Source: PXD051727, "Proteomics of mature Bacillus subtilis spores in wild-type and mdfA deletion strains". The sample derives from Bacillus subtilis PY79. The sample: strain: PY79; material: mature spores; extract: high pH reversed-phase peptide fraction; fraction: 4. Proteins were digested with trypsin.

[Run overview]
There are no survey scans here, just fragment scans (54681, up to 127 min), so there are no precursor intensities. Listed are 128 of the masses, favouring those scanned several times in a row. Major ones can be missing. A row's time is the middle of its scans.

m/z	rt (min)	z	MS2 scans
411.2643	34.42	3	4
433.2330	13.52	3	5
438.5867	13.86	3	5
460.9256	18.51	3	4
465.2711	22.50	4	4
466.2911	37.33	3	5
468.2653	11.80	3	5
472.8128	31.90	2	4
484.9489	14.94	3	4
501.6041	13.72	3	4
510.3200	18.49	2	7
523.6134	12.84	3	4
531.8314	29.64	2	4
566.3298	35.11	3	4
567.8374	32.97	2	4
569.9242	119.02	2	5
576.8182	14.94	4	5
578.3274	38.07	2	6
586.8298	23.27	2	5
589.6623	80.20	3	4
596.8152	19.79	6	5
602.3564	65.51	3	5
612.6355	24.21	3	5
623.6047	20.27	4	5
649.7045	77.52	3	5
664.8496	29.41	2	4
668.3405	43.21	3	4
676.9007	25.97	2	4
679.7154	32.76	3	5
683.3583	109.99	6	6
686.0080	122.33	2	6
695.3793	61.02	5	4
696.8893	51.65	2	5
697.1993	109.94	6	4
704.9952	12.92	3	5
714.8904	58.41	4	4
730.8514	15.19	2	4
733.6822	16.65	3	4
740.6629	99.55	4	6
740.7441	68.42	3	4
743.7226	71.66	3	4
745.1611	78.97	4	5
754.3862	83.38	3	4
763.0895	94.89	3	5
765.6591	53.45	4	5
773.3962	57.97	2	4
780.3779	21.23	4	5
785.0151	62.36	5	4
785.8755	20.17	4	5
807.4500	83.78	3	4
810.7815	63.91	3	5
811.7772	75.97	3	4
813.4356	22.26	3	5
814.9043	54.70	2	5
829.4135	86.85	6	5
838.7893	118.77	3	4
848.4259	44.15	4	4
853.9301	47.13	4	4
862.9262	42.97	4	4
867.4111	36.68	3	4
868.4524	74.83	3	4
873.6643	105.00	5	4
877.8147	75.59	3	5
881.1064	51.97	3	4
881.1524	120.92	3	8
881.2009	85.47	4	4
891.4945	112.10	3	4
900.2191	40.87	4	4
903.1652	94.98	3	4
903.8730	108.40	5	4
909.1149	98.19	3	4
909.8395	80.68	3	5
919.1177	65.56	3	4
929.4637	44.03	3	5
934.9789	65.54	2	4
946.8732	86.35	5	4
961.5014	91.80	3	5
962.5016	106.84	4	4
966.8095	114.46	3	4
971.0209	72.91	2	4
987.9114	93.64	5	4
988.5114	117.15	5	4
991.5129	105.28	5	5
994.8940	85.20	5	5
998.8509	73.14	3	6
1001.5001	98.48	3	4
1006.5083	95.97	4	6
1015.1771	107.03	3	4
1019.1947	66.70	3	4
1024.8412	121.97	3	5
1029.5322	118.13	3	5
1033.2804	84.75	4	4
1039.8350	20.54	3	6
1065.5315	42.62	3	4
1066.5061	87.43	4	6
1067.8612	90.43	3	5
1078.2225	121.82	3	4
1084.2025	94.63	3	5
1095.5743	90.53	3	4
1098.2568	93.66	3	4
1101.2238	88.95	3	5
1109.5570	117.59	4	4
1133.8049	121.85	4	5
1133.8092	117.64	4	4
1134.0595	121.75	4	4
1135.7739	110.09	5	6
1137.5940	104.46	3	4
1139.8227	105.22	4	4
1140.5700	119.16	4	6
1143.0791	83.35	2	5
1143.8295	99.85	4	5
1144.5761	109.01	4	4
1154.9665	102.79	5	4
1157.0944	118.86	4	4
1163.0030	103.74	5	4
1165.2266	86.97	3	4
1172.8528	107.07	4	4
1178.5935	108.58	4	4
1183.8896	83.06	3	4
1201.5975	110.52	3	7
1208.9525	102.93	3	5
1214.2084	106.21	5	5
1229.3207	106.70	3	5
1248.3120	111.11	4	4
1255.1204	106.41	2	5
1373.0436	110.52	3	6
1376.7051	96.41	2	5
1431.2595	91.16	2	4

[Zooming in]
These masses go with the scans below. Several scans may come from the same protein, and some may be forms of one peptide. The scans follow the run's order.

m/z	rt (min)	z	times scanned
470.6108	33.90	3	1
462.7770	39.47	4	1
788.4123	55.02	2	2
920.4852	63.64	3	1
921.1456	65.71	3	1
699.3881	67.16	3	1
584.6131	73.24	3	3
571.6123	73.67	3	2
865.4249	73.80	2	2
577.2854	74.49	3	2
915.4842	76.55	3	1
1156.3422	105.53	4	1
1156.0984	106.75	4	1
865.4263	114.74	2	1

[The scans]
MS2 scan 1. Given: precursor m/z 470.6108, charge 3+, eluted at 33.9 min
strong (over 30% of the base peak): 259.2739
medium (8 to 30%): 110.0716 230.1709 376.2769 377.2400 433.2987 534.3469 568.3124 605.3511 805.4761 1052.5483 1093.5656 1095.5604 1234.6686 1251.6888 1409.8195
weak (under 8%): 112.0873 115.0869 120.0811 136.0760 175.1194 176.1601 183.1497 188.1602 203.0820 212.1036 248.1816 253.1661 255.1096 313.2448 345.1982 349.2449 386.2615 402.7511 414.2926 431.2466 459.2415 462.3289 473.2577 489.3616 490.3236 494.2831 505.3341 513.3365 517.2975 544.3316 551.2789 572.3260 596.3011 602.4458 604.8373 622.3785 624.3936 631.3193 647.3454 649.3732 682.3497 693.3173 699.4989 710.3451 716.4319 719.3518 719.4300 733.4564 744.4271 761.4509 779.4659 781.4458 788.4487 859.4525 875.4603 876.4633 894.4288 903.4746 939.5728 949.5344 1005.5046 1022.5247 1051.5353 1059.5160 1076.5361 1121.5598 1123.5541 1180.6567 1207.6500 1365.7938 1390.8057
Top hit: [+229.1629]-FIDRDTGK[+229.1629] (prob. 0.99)
Protein: Oxygen-independent coproporphyrinogen-III oxidase-like protein HemZ (hemZ, Q796V8)
Peak annotations: 112.0873 is R-NH3 immonium; 120.0811 is F immonium; 230.1709 is cleaved tag; 345.1982 is y7+++; 349.2449 is a1+; 376.2769 is y1+; 377.2400 is b1+; 433.2987 is y2+; 462.3289 is a2+; 490.3236 is b2+; 517.2975 is y7++; 534.3469 is y3+; 605.3511 is b3+; 649.3732 is y4+; 733.4564 is a4+; 744.4271 is b4-NH3+; 761.4509 is b4+; 788.4487 is y5-NH3+; 805.4761 is y5+; 859.4525 is b5-NH3+; 903.4746 is y6-NH3+; 1409.8195 is parent+

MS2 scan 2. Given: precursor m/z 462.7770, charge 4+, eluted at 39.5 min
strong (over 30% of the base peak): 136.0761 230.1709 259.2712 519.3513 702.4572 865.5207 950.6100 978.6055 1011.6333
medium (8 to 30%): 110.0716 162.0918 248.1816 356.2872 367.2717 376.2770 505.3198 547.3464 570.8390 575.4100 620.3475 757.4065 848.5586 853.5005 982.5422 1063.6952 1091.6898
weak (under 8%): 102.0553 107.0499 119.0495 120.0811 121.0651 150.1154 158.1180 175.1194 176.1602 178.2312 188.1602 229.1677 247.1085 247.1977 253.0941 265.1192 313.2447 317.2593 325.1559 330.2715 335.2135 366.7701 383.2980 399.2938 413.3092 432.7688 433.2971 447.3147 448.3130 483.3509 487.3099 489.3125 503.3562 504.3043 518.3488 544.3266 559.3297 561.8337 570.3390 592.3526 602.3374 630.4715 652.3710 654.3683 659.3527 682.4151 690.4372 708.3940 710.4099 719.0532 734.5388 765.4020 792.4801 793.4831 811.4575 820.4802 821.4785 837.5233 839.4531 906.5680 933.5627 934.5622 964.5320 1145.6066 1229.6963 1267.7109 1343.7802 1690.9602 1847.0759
Top hit: [+229.1629]-K[+229.1629]DYLIHDEK[+229.1629] (prob. 0.99)
Protein: Oxygen-independent coproporphyrinogen-III oxidase-like protein HemZ (hemZ, Q796V8)
Peak annotations: 102.0553 is E immonium; 110.0716 is H immonium; 136.0761 is Y immonium; 230.1709 is cleaved tag; 376.2770 is y1+; 487.3099 is y2-H2O+; 505.3198 is y2+; 602.3374 is y3-H2O+; 620.3475 is y3+; 702.4572 is b2+; 757.4065 is y4+; 837.5233 is a3+; 865.5207 is b3+; 950.6100 is a4+; 978.6055 is b4+; 1063.6952 is a5+; 1091.6898 is b5+; 1343.7802 is b7+

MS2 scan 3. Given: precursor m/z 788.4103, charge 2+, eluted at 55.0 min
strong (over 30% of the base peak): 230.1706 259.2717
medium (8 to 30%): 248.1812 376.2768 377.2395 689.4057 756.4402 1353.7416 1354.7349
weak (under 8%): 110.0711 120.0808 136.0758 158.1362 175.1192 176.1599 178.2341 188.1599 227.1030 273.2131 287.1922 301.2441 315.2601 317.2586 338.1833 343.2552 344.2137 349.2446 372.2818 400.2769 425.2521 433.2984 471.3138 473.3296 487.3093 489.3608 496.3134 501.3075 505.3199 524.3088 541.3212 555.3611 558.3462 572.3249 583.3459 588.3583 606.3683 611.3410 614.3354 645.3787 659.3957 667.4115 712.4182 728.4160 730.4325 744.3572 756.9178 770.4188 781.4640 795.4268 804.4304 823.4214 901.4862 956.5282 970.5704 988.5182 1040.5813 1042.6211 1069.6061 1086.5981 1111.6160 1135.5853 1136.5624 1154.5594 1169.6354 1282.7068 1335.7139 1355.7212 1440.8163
Top hit: [+229.1629]-FFSPDM[+15.9949]TEK[+229.1629] (prob. 0.99)
Protein: Oxygen-independent coproporphyrinogen-III oxidase-like protein HemZ (hemZ, Q796V8)
Peak annotations: 120.0808 is F immonium; 230.1706 is cleaved tag; 349.2446 is a1+; 376.2768 is y1+; 377.2395 is b1+; 487.3093 is y2-H2O+; 496.3134 is a2+; 505.3199 is y2+; 524.3088 is b2+; 583.3459 is a3+; 588.3583 is y3-H2O+; 606.3683 is y3+; 611.3410 is b3+; 689.4057 is y4-CH4SO+; 795.4268 is a5+; 804.4304 is y5-CH4SO+; 823.4214 is b5+; 901.4862 is y6-CH4SO+; 988.5182 is y7-CH4SO+; 1135.5853 is y8-CH4SO+

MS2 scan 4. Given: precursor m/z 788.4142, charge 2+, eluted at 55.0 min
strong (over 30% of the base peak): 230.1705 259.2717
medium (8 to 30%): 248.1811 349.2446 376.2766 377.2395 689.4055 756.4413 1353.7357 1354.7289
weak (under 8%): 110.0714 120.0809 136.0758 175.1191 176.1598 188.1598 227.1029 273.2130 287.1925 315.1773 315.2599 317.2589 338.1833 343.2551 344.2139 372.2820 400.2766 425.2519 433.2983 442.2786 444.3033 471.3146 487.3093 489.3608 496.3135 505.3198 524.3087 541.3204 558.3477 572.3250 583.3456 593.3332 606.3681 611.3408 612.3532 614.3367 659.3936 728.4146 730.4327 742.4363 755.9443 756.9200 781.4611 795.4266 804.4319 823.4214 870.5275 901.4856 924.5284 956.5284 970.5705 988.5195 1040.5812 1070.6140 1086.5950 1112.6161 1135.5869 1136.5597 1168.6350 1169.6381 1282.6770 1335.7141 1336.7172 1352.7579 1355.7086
Same precursor as scan 3 and at about the same time. The peaks in common include that scan's b1+, b2+, b3+, b5+, y1+, y2+ and y3+.
Top hit: [+229.1629]-FFSPDM[+15.9949]TEK[+229.1629] (prob. 0.99)
Protein: Oxygen-independent coproporphyrinogen-III oxidase-like protein HemZ (hemZ, Q796V8)
Peak annotations: 120.0809 is F immonium; 230.1705 is cleaved tag; 349.2446 is a1+; 376.2766 is y1+; 377.2395 is b1+; 487.3093 is y2-H2O+; 496.3135 is a2+; 505.3198 is y2+; 524.3087 is b2+; 583.3456 is a3+; 593.3332 is b3-H2O+; 606.3681 is y3+; 611.3408 is b3+; 689.4055 is y4-CH4SO+; 795.4266 is a5+; 804.4319 is y5-CH4SO+; 823.4214 is b5+; 901.4856 is y6-CH4SO+; 988.5195 is y7-CH4SO+; 1135.5869 is y8-CH4SO+

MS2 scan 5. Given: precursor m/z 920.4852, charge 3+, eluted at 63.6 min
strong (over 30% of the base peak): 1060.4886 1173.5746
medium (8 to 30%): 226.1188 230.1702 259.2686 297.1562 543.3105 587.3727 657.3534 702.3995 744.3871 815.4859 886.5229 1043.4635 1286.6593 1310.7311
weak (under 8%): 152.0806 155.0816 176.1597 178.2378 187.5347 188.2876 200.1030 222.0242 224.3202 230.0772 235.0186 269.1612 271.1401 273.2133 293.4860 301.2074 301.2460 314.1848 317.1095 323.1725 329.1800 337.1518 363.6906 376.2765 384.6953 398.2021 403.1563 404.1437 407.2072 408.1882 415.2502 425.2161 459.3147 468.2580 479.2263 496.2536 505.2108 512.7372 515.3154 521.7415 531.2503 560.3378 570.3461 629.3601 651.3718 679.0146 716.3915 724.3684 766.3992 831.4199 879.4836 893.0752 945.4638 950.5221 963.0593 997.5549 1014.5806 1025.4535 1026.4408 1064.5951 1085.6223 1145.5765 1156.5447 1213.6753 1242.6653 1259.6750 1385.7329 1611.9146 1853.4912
Top hit: [+229.1629]-ANQNSSNDLLVPGAAQAIDQM[+15.9949]K[+229.1629] (prob. 0.99)
Protein: Small, acid-soluble spore protein B (sspB, P04832)
Peak annotations: 155.0816 is internal PG; 200.1030 is internal AQ; 226.1188 is internal PGA; 230.0772 is internal ND; 230.1702 is cleaved tag; 271.1401 is internal AAQ; 273.2133 is a1+; 297.1562 is internal PGAA; 301.2074 is b1+; 317.1095 is internal SND; 376.2765 is y1+; 403.1563 is internal NSSN; 404.1437 is internal SSND; 415.2502 is b2+; 425.2161 is internal PGAAQ; 459.3147 is y2-CH4SO+; 496.2536 is internal PGAAQA; 515.3154 is a3+; 543.3105 is b3+; 587.3727 is y3-CH4SO+; 629.3601 is a4+; 651.3718 is y3+; 657.3534 is b4+; 702.3995 is y4-CH4SO+; 716.3915 is a5+; 744.3871 is b5+; 766.3992 is y4+; 815.4859 is y5-CH4SO+; 831.4199 is b6+; 879.4836 is y5+; 886.5229 is y6-CH4SO+; 945.4638 is b7+; 950.5221 is y6+; 1014.5806 is y7-CH4SO+; 1043.4635 is b8-NH3+; 1060.4886 is b8+; 1085.6223 is y8-CH4SO+; 1145.5765 is a9+; 1156.5447 is b9-NH3+; 1173.5746 is b9+; 1213.6753 is y10-CH4SO+; 1259.6750 is y10-H2O+; 1286.6593 is b10+; 1310.7311 is y11-CH4SO+; 1385.7329 is b11+

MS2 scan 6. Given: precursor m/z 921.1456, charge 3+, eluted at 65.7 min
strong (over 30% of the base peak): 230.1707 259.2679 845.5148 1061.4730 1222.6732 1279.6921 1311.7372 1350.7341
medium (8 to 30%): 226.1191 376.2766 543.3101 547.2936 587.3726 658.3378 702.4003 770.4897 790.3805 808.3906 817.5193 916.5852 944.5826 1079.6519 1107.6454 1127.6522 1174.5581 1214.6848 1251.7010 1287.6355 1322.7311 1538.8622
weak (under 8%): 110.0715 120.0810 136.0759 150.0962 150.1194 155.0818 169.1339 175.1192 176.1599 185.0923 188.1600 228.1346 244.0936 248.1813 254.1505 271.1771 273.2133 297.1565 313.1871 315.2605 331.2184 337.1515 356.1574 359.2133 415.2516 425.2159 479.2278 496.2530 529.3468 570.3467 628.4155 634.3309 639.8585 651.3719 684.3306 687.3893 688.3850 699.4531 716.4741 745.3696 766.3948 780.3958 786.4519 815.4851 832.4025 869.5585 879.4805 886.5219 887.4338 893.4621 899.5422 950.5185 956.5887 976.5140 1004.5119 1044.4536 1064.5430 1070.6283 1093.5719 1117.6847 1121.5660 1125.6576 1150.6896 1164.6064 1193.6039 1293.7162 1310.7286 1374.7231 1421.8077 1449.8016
Top hit: [+229.1629]-ANQN[+0.9840]SSNDLLVPGAAQAIDQM[+15.9949]K[+229.1629] isolated at M+1 (prob. 0.90)
Protein: Small, acid-soluble spore protein B (sspB, P04832)
Peak annotations: 230.1707 is cleaved tag; 273.2133 is a1+; 376.2766 is y1+; 415.2516 is b2+; 543.3101 is b3+; 587.3726 is y3-CH4SO+; 651.3719 is y3+; 658.3378 is b4+; 702.4003 is y4-CH4SO+; 745.3696 is b5+; 766.3948 is y4+; 815.4851 is y5-CH4SO+; 832.4025 is b6+; 879.4805 is y5+; 886.5219 is y6-CH4SO+; 950.5185 is y6+; 1044.4536 is b8-NH3+; 1061.4730 is b8+; 1174.5581 is b9+; 1287.6355 is b10+; 1310.7286 is y11-CH4SO+; 1311.7372 is y11-CH4SO+ isotope; 1374.7231 is y11+

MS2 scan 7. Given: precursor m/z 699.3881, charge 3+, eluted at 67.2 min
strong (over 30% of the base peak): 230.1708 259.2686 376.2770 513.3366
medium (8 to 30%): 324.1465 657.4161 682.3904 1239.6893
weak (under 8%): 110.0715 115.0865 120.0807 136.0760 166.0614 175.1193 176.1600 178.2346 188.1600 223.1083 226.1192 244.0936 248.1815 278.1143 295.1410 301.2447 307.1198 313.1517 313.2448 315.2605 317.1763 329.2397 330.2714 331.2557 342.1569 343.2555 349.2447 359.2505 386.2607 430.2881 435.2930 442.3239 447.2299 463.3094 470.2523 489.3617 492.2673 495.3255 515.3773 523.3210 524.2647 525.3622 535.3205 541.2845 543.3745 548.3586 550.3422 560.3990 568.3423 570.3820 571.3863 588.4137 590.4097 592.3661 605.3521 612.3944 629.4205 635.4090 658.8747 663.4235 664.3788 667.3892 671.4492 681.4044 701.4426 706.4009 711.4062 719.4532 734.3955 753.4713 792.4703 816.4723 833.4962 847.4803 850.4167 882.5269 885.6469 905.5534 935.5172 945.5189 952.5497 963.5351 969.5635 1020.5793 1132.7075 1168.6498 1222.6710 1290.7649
Top hit: [+229.1629]-ISINPQSYENETLK[+229.1629] isolated at M+2 (prob. 0.98)
Protein: Oxygen-independent coproporphyrinogen-III oxidase-like protein HemZ (hemZ, Q796V8)
Peak annotations: 136.0760 is Y immonium; 230.1708 is cleaved tag; 295.1410 is internal PQS-H2O; 313.1517 is internal PQS; 315.2605 is a1+; 343.2555 is b1+; 359.2505 is y1-NH3+; 376.2770 is y1+; 430.2881 is b2+; 489.3617 is y2+; 515.3773 is a3+; 525.3622 is b3-H2O+; 543.3745 is b3+; 590.4097 is y3+; 629.4205 is a4+; 657.4161 is b4+; 701.4426 is y4-H2O+; 719.4532 is y4+; 816.4723 is y5-NH3+; 833.4962 is y5+; 882.5269 is b6+; 945.5189 is y6-NH3+; 969.5635 is b7+

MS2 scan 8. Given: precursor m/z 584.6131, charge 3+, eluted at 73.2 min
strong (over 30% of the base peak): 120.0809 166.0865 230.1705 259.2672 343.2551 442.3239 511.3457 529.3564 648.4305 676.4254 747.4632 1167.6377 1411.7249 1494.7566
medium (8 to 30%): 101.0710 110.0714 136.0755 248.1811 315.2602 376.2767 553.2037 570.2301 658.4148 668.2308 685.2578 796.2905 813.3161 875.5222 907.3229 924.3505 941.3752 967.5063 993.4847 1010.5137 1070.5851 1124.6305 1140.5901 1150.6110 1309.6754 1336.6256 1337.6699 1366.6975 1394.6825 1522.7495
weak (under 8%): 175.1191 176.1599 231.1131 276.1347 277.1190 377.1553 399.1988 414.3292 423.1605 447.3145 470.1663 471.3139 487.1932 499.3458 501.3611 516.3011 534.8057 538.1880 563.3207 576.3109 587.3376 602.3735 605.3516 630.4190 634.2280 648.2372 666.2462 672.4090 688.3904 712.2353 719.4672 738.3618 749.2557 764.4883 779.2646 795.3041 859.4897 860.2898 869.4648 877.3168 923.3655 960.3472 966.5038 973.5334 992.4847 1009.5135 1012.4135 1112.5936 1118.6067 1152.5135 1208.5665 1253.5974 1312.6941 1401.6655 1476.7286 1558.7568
Top hit: no peptide assigned

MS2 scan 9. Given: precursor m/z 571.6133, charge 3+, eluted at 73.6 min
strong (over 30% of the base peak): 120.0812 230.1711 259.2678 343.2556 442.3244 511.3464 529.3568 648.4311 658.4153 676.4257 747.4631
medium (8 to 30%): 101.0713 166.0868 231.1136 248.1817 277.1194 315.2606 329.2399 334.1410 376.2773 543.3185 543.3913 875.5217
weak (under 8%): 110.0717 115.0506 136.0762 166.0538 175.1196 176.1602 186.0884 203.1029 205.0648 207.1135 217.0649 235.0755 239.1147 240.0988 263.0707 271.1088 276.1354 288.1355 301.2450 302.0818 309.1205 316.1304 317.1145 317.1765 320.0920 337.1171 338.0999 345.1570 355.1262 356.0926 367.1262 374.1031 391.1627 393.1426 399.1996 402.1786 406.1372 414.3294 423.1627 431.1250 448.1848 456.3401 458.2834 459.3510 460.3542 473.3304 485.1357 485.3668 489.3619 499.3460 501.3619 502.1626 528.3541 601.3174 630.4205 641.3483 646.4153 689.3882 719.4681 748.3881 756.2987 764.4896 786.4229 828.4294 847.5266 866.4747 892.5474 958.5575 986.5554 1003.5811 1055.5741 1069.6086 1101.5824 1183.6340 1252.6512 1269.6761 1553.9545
Top hit: [+229.1629]-LVSFAEQNM[+15.9949]GGGQ[-17.0265]F (prob. 0.45); or [+229.1629]-LVSFAEQN[-17.0265]M[+15.9949]GGGQF (prob. 0.10)
The peaks do not settle the modification site.
Protein: a variant or close relative of Small, acid-soluble spore protein B (sspB, P04832), if the peptide is right
Peak annotations (top candidate): 101.0713 is Q immonium; 115.0506 is internal GG; 120.0812 is F immonium; 166.0868 is y1+; 205.0648 is internal M[+15.9949]G; 230.1711 is cleaved tag; 277.1194 is y2+; 315.2606 is a1+; 316.1304 is y3-H2O+; 317.1145 is y3-NH3+; 334.1410 is y3+; 343.2556 is b1+; 391.1627 is y4+; 414.3294 is a2+; 442.3244 is b2+; 448.1848 is y5+; 501.3619 is a3+; 511.3464 is b3-H2O+; 529.3568 is b3+; 648.4311 is a4+; 658.4153 is b4-H2O+; 676.4257 is b4+; 719.4681 is a5+; 747.4631 is b5+; 986.5554 is b7-H2O+; 1101.5824 is b8-NH3+

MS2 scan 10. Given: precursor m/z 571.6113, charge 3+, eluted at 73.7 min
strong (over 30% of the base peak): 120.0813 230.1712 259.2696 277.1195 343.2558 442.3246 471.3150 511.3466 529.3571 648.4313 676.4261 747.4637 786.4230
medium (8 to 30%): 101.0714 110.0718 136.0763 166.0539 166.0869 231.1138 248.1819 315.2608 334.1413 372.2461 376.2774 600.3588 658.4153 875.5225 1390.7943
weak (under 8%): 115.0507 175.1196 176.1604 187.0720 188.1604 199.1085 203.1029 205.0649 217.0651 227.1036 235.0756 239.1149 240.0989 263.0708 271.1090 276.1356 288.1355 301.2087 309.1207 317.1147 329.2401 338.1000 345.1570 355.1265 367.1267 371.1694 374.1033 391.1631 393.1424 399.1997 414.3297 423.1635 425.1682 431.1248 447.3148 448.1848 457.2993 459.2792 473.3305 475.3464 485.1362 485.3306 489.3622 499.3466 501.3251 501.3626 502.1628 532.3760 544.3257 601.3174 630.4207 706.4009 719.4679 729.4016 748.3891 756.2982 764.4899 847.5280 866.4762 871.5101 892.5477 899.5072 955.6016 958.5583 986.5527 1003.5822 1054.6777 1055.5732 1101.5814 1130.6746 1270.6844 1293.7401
Top hit: [+229.1629]-LVSFAEQN[-17.0265]M[+15.9949]GGGQF (prob. 0.30); or [+229.1629]-LVSFAEQNM[+15.9949]GGGQ[-17.0265]F (prob. 0.20); or [+229.1629]-LVSFAEQ[-17.0265]NM[+15.9949]GGGQF (prob. 0.10)
The peaks do not settle the modification site.
Protein: a variant or close relative of Small, acid-soluble spore protein B (sspB, P04832), if the peptide is right
Peak annotations (top candidate): 101.0714 is Q immonium; 115.0507 is internal GG; 120.0813 is F immonium; 166.0869 is y1+; 205.0649 is internal M[+15.9949]G; 230.1712 is cleaved tag; 276.1356 is y2-H2O+; 277.1195 is y2-NH3+; 315.2608 is a1+; 334.1413 is y3-NH3+; 343.2558 is b1+; 355.1265 is internal EQN[-17.0265]; 391.1631 is y4-NH3+; 414.3297 is a2+; 442.3246 is b2+; 448.1848 is y5-NH3+; 501.3626 is a3+; 502.1628 is internal EQN[-17.0265]M[+15.9949]; 511.3466 is b3-H2O+; 529.3571 is b3+; 648.4313 is a4+; 658.4153 is b4-H2O+; 676.4261 is b4+; 719.4679 is a5+; 747.4637 is b5+; 986.5527 is b7-H2O+; 1101.5814 is b8+

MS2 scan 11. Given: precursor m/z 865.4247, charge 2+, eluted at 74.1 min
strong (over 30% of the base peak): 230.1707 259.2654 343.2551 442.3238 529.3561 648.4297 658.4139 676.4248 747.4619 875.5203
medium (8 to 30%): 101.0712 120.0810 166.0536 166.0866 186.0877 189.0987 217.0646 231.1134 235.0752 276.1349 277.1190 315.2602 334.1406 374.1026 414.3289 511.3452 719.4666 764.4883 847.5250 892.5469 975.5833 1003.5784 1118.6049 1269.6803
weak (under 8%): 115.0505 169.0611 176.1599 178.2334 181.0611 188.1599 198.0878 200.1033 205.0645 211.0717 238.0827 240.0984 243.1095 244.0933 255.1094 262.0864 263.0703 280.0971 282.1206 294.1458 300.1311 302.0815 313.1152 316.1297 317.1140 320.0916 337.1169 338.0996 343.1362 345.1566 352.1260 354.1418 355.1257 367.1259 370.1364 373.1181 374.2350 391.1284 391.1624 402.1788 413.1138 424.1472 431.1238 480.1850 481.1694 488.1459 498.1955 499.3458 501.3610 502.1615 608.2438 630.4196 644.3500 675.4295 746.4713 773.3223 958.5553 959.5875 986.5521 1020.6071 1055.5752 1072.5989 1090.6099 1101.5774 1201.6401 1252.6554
Top hit: [+229.1629]-LVSFAEQNM[+15.9949]GGGQF (prob. 0.95)
Protein: a variant or close relative of Small, acid-soluble spore protein B (sspB, P04832)
Peak annotations: 101.0712 is Q immonium; 115.0505 is internal GG; 120.0810 is F immonium; 166.0866 is y1+; 186.0877 is internal GQ; 205.0645 is internal M[+15.9949]G; 230.1707 is cleaved tag; 243.1095 is internal QN; 262.0864 is internal NM[+15.9949]; 276.1349 is y2-H2O+; 277.1190 is y2-NH3+; 294.1458 is y2+; 300.1311 is internal GGGQ; 315.2602 is a1+; 334.1406 is y3-NH3+; 343.2551 is b1+; 391.1624 is y4-NH3+; 414.3289 is a2+; 442.3238 is b2+; 501.3610 is a3+; 511.3452 is b3-H2O+; 529.3561 is b3+; 648.4297 is a4+; 658.4139 is b4-H2O+; 676.4248 is b4+; 719.4666 is a5+; 747.4619 is b5+; 986.5521 is b7-H2O+; 1090.6099 is a8+; 1101.5774 is b8-NH3+; 1118.6049 is b8+; 1201.6401 is b9-CH4SO+

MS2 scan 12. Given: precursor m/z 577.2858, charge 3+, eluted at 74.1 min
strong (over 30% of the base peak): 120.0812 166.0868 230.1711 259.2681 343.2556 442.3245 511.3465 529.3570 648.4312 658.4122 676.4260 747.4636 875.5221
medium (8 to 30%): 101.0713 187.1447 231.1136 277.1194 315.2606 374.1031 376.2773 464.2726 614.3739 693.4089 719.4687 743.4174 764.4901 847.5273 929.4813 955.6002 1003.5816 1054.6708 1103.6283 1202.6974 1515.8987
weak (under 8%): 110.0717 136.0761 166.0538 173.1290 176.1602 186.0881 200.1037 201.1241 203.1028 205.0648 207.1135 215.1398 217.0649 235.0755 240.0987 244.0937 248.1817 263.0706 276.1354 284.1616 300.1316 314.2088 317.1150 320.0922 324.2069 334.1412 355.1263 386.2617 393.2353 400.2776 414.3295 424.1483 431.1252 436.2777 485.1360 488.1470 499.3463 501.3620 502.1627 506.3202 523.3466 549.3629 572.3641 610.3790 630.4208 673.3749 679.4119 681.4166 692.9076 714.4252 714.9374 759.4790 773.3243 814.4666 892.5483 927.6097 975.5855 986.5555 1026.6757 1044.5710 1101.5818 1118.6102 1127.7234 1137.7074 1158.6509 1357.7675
The same neutral mass as scan 11, in a different charge state and at about the same time. Shared peaks include that scan's b1+, b2+, b3+, b4+, b5+, b8+ and y1+.
Top hit: [+229.1629]-LVSFAEQNM[+15.9949]GGGQF (prob. 0.95)
Protein: a variant or close relative of Small, acid-soluble spore protein B (sspB, P04832)
Peak annotations: 101.0713 is Q immonium; 120.0812 is F immonium; 166.0868 is y1+; 186.0881 is internal GQ; 205.0648 is internal M[+15.9949]G; 230.1711 is cleaved tag; 276.1354 is y2-H2O+; 277.1194 is y2-NH3+; 300.1316 is internal GGGQ; 315.2606 is a1+; 334.1412 is y3-NH3+; 343.2556 is b1+; 414.3295 is a2+; 442.3245 is b2+; 501.3620 is a3+; 511.3465 is b3-H2O+; 529.3570 is b3+; 648.4312 is a4+; 658.4122 is b4-H2O+; 676.4260 is b4+; 719.4687 is a5+; 747.4636 is b5+; 986.5555 is b7-H2O+; 1101.5818 is b8-NH3+; 1118.6102 is b8+

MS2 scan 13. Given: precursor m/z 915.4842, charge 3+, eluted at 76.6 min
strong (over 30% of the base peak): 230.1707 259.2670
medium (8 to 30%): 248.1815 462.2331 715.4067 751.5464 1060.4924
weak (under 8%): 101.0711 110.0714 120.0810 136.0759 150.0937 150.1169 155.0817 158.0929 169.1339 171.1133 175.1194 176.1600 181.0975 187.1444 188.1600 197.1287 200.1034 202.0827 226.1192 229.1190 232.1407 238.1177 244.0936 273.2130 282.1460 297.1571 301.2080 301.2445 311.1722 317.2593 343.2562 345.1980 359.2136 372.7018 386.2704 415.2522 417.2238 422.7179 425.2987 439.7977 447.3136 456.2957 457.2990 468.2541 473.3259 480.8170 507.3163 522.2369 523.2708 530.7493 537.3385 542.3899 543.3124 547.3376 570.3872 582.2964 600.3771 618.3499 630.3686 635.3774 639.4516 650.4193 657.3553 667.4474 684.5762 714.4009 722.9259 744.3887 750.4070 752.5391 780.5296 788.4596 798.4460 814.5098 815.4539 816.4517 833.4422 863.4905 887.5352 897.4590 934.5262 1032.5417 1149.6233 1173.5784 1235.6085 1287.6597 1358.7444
Top hit: [+229.1629]-ANQNSSNDLLVPGAAQAIDQMK[+229.1629] isolated at M+1 (prob. 0.98)
Protein: Small, acid-soluble spore protein B (sspB, P04832)
Peak annotations: 101.0711 is Q immonium; 230.1707 is cleaved tag; 273.2130 is a1+; 301.2080 is b1+; 415.2522 is b2+; 507.3163 is y2+; 543.3124 is b3+; 618.3499 is y3-NH3+; 635.3774 is y3+; 657.3553 is b4+; 744.3887 is b5+; 750.4070 is y4+; 863.4905 is y5+; 934.5262 is y6+; 1060.4924 is b8+; 1173.5784 is b9+; 1358.7444 is y11+

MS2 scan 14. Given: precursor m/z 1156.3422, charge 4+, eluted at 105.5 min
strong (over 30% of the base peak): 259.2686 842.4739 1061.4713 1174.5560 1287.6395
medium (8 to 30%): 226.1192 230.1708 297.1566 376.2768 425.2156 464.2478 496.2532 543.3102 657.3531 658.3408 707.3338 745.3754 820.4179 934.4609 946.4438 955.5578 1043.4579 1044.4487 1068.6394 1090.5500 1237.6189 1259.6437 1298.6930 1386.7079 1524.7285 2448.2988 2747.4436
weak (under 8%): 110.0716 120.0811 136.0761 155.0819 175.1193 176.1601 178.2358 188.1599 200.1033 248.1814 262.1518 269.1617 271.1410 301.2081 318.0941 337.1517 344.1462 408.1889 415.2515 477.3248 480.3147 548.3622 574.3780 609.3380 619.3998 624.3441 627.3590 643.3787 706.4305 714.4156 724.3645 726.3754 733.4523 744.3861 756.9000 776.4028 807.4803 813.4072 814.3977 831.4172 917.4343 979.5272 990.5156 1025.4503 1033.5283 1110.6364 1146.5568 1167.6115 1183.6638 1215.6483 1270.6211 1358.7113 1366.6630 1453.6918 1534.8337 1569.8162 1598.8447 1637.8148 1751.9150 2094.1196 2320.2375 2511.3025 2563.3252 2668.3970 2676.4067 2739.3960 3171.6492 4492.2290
Top hit: [+229.1629]-ANQNSSN[+0.9840]DLLVPGAAQAIDQM[+15.9949]K[+229.1629]LEIASEFGVNLGADTTSR isolated at M+1 (prob. 0.85)
Protein: Small, acid-soluble spore protein B (sspB, P04832)
Peak annotations: 120.0811 is F immonium; 155.0819 is internal PG; 175.1193 is y1+; 200.1033 is internal AQ; 226.1192 is internal PGA; 230.1708 is cleaved tag; 262.1518 is y2+; 271.1410 is internal AAQ; 297.1566 is internal PGAA; 301.2081 is b1+; 318.0941 is internal SN[+0.9840]D; 344.1462 is internal N[+0.9840]DL; 415.2515 is b2+; 425.2156 is internal PGAAQ; 464.2478 is y4+; 496.2532 is internal PGAAQA; 543.3102 is b3+; 657.3531 is b4+; 707.3338 is y7+; 726.3754 is b5-H2O+; 744.3861 is b5+; 813.4072 is b6-H2O+; 814.3977 is b6-NH3+; 820.4179 is y8+; 831.4172 is b6+; 917.4343 is y9-NH3+; 934.4609 is y9+; 946.4438 is b7+; 1033.5283 is y10+; 1043.4579 is b8-H2O+; 1044.4487 is b8-NH3+; 1061.4713 is b8+; 1090.5500 is y11+; 1146.5568 is a9+; 1174.5560 is b9+; 1237.6189 is y12+; 1259.6437 is a10+; 1270.6211 is b10-NH3+; 1287.6395 is b10+; 1358.7113 is a11+; 1366.6630 is y13+; 1386.7079 is b11+; 1453.6918 is y14+; 1524.7285 is y15+; 1569.8162 is y28++; 1637.8148 is y16+; 2320.2375 is y20-CH4SO+; 2448.2988 is y21-CH4SO+; 2563.3252 is y22-CH4SO+; 2676.4067 is y23-CH4SO+; 2747.4436 is y24-CH4SO+; 3171.6492 is y29-CH4SO+

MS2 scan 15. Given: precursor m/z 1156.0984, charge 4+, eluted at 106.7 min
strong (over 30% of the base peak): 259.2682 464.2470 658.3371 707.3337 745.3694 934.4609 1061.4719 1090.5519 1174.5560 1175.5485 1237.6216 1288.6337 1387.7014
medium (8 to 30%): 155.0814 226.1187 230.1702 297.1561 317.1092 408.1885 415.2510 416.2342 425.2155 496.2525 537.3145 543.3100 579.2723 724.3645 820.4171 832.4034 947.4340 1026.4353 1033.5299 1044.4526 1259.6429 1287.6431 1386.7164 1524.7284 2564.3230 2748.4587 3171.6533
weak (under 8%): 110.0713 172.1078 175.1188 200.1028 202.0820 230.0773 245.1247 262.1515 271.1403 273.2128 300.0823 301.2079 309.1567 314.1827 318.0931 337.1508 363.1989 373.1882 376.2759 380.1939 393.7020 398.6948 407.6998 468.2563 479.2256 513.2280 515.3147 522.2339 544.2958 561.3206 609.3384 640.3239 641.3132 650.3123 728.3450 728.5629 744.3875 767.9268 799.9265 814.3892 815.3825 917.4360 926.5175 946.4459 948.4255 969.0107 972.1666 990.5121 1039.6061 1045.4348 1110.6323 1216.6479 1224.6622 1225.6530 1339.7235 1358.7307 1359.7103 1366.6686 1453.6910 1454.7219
Against scan 5, the neutral mass is about 1861.93 Da heavier. Shared peaks include scan 5's b1+, b2+ and b3+.
Top hit: [+229.1629]-ANQN[+0.9840]SSNDLLVPGAAQAIDQM[+15.9949]K[+229.1629]LEIASEFGVNLGADTTSR (prob. 0.60); or [+229.1629]-AN[+0.9840]QNSSNDLLVPGAAQAIDQM[+15.9949]K[+229.1629]LEIASEFGVNLGADTTSR (prob. 0.30); or [+229.1629]-ANQ[+0.9840]NSSNDLLVPGAAQAIDQM[+15.9949]K[+229.1629]LEIASEFGVNLGADTTSR (prob. 0.05)
The peaks do not settle the modification site.
Protein: Small, acid-soluble spore protein B (sspB, P04832)
Peak annotations (top candidate): 155.0814 is internal PG; 172.1078 is internal AQ-CO; 175.1188 is y1+; 200.1028 is internal AQ; 202.0820 is internal SN; 226.1187 is internal PGA; 230.0773 is internal ND; 230.1702 is cleaved tag; 245.1247 is y2-NH3+; 262.1515 is y2+; 271.1403 is internal AAQ; 273.2128 is a1+; 297.1561 is internal PGAA; 301.2079 is b1+; 317.1092 is internal SND; 363.1989 is y3+; 415.2510 is b2+; 425.2155 is internal PGAAQ; 464.2470 is y4+; 496.2525 is internal PGAAQA; 515.3147 is a3+; 543.3100 is b3+; 579.2723 is y5+; 640.3239 is b4-H2O+; 641.3132 is b4-NH3+; 650.3123 is y6+; 658.3371 is b4+; 707.3337 is y7+; 728.3450 is b5-NH3+; 745.3694 is b5+; 814.3892 is b6-H2O+; 815.3825 is b6-NH3+; 820.4171 is y8+; 832.4034 is b6+; 917.4360 is y9-NH3+; 934.4609 is y9+; 946.4459 is b7+; 1033.5299 is y10+; 1044.4526 is b8-NH3+; 1061.4719 is b8+; 1090.5519 is y11+; 1174.5560 is b9+; 1237.6216 is y12+; 1259.6429 is a10+; 1287.6431 is b10+; 1366.6686 is y13+; 1386.7164 is b11+; 1453.6910 is y14+; 1524.7284 is y15+; 3171.6533 is y29-CH4SO+

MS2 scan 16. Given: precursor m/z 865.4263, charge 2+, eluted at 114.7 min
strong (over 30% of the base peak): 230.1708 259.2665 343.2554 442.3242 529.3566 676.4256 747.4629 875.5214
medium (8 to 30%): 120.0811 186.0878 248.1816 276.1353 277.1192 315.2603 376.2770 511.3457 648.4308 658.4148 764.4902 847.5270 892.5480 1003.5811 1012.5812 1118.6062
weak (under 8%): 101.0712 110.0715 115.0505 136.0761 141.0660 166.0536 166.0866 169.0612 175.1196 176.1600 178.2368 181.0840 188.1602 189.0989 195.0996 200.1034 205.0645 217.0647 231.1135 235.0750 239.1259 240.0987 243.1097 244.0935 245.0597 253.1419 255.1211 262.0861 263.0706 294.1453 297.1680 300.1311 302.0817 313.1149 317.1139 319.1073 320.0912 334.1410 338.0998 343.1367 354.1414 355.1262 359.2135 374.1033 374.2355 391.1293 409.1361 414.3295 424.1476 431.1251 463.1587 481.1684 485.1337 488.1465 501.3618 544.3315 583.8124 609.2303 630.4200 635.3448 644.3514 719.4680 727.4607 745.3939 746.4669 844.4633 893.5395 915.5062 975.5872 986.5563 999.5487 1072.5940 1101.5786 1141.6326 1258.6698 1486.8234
Same neutral mass as scan 12, at another charge, but 41 min later. Recurring here: scan 12's b1+, b2+, b3+, b4+, b5+, b8+ and y1+.
Top hit: [+229.1629]-LVSFAEQNM[+15.9949]GGGQF (prob. 0.95)
Protein: a variant or close relative of Small, acid-soluble spore protein B (sspB, P04832)
Peak annotations: 101.0712 is Q immonium; 115.0505 is internal GG; 120.0811 is F immonium; 166.0866 is y1+; 186.0878 is internal GQ; 205.0645 is internal M[+15.9949]G; 230.1708 is cleaved tag; 243.1097 is internal QN; 262.0861 is internal NM[+15.9949]; 276.1353 is y2-H2O+; 277.1192 is y2-NH3+; 294.1453 is y2+; 300.1311 is internal GGGQ; 315.2603 is a1+; 319.1073 is internal NM[+15.9949]G; 334.1410 is y3-NH3+; 343.2554 is b1+; 414.3295 is a2+; 442.3242 is b2+; 501.3618 is a3+; 511.3457 is b3-H2O+; 529.3566 is b3+; 648.4308 is a4+; 658.4148 is b4-H2O+; 676.4256 is b4+; 719.4680 is a5+; 747.4629 is b5+; 986.5563 is b7-H2O+; 1101.5786 is b8-NH3+; 1118.6062 is b8+; 1258.6698 is b10-CH4SO+

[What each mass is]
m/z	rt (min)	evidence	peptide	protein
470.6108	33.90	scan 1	[+229.1629]-FIDRDTGK[+229.1629]	hemZ
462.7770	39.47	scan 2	[+229.1629]-K[+229.1629]DYLIHDEK[+229.1629]	hemZ
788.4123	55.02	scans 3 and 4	[+229.1629]-FFSPDM[+15.9949]TEK[+229.1629]	hemZ
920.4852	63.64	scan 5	[+229.1629]-ANQNSSNDLLVPGAAQAIDQM[+15.9949]K[+229.1629]	sspB
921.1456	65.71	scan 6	[+229.1629]-ANQN[+0.9840]SSNDLLVPGAAQAIDQM[+15.9949]K[+229.1629] isolated at M+1	sspB
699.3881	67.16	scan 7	[+229.1629]-ISINPQSYENETLK[+229.1629] isolated at M+2	hemZ
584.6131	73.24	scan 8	unassigned	-
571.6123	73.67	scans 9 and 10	[+229.1629]-LVSFAEQNM[+15.9949]GGGQ[-17.0265]F (only a guess)	a variant or close relative of sspB, if the peptide is right
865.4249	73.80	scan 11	[+229.1629]-LVSFAEQNM[+15.9949]GGGQF	a variant or close relative of sspB
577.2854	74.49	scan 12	[+229.1629]-LVSFAEQNM[+15.9949]GGGQF	a variant or close relative of sspB
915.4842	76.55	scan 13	[+229.1629]-ANQNSSNDLLVPGAAQAIDQMK[+229.1629] isolated at M+1	sspB
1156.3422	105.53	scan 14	[+229.1629]-ANQNSSN[+0.9840]DLLVPGAAQAIDQM[+15.9949]K[+229.1629]LEIASEFGVNLGADTTSR isolated at M+1	sspB
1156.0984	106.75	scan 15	[+229.1629]-ANQN[+0.9840]SSNDLLVPGAAQAIDQM[+15.9949]K[+229.1629]LEIASEFGVNLGADTTSR (site uncertain)	sspB
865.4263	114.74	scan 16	[+229.1629]-LVSFAEQNM[+15.9949]GGGQF	a variant or close relative of sspB

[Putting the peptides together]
- Scans 1, 2, 3, 4 and 7: 4 peptides of Oxygen-independent coproporphyrinogen-III oxidase-like protein HemZ (hemZ, Q796V8). These scans cover residues 71-79, 138-146, 290-303 and 455-462 of its 501 residues.
- Scans 5, 6, 11, 12, 13, 14, 15 and 16: 3 peptides of Small, acid-soluble spore protein B (sspB, P04832) or of its close relatives. Scans 9 and 10 may belong here too.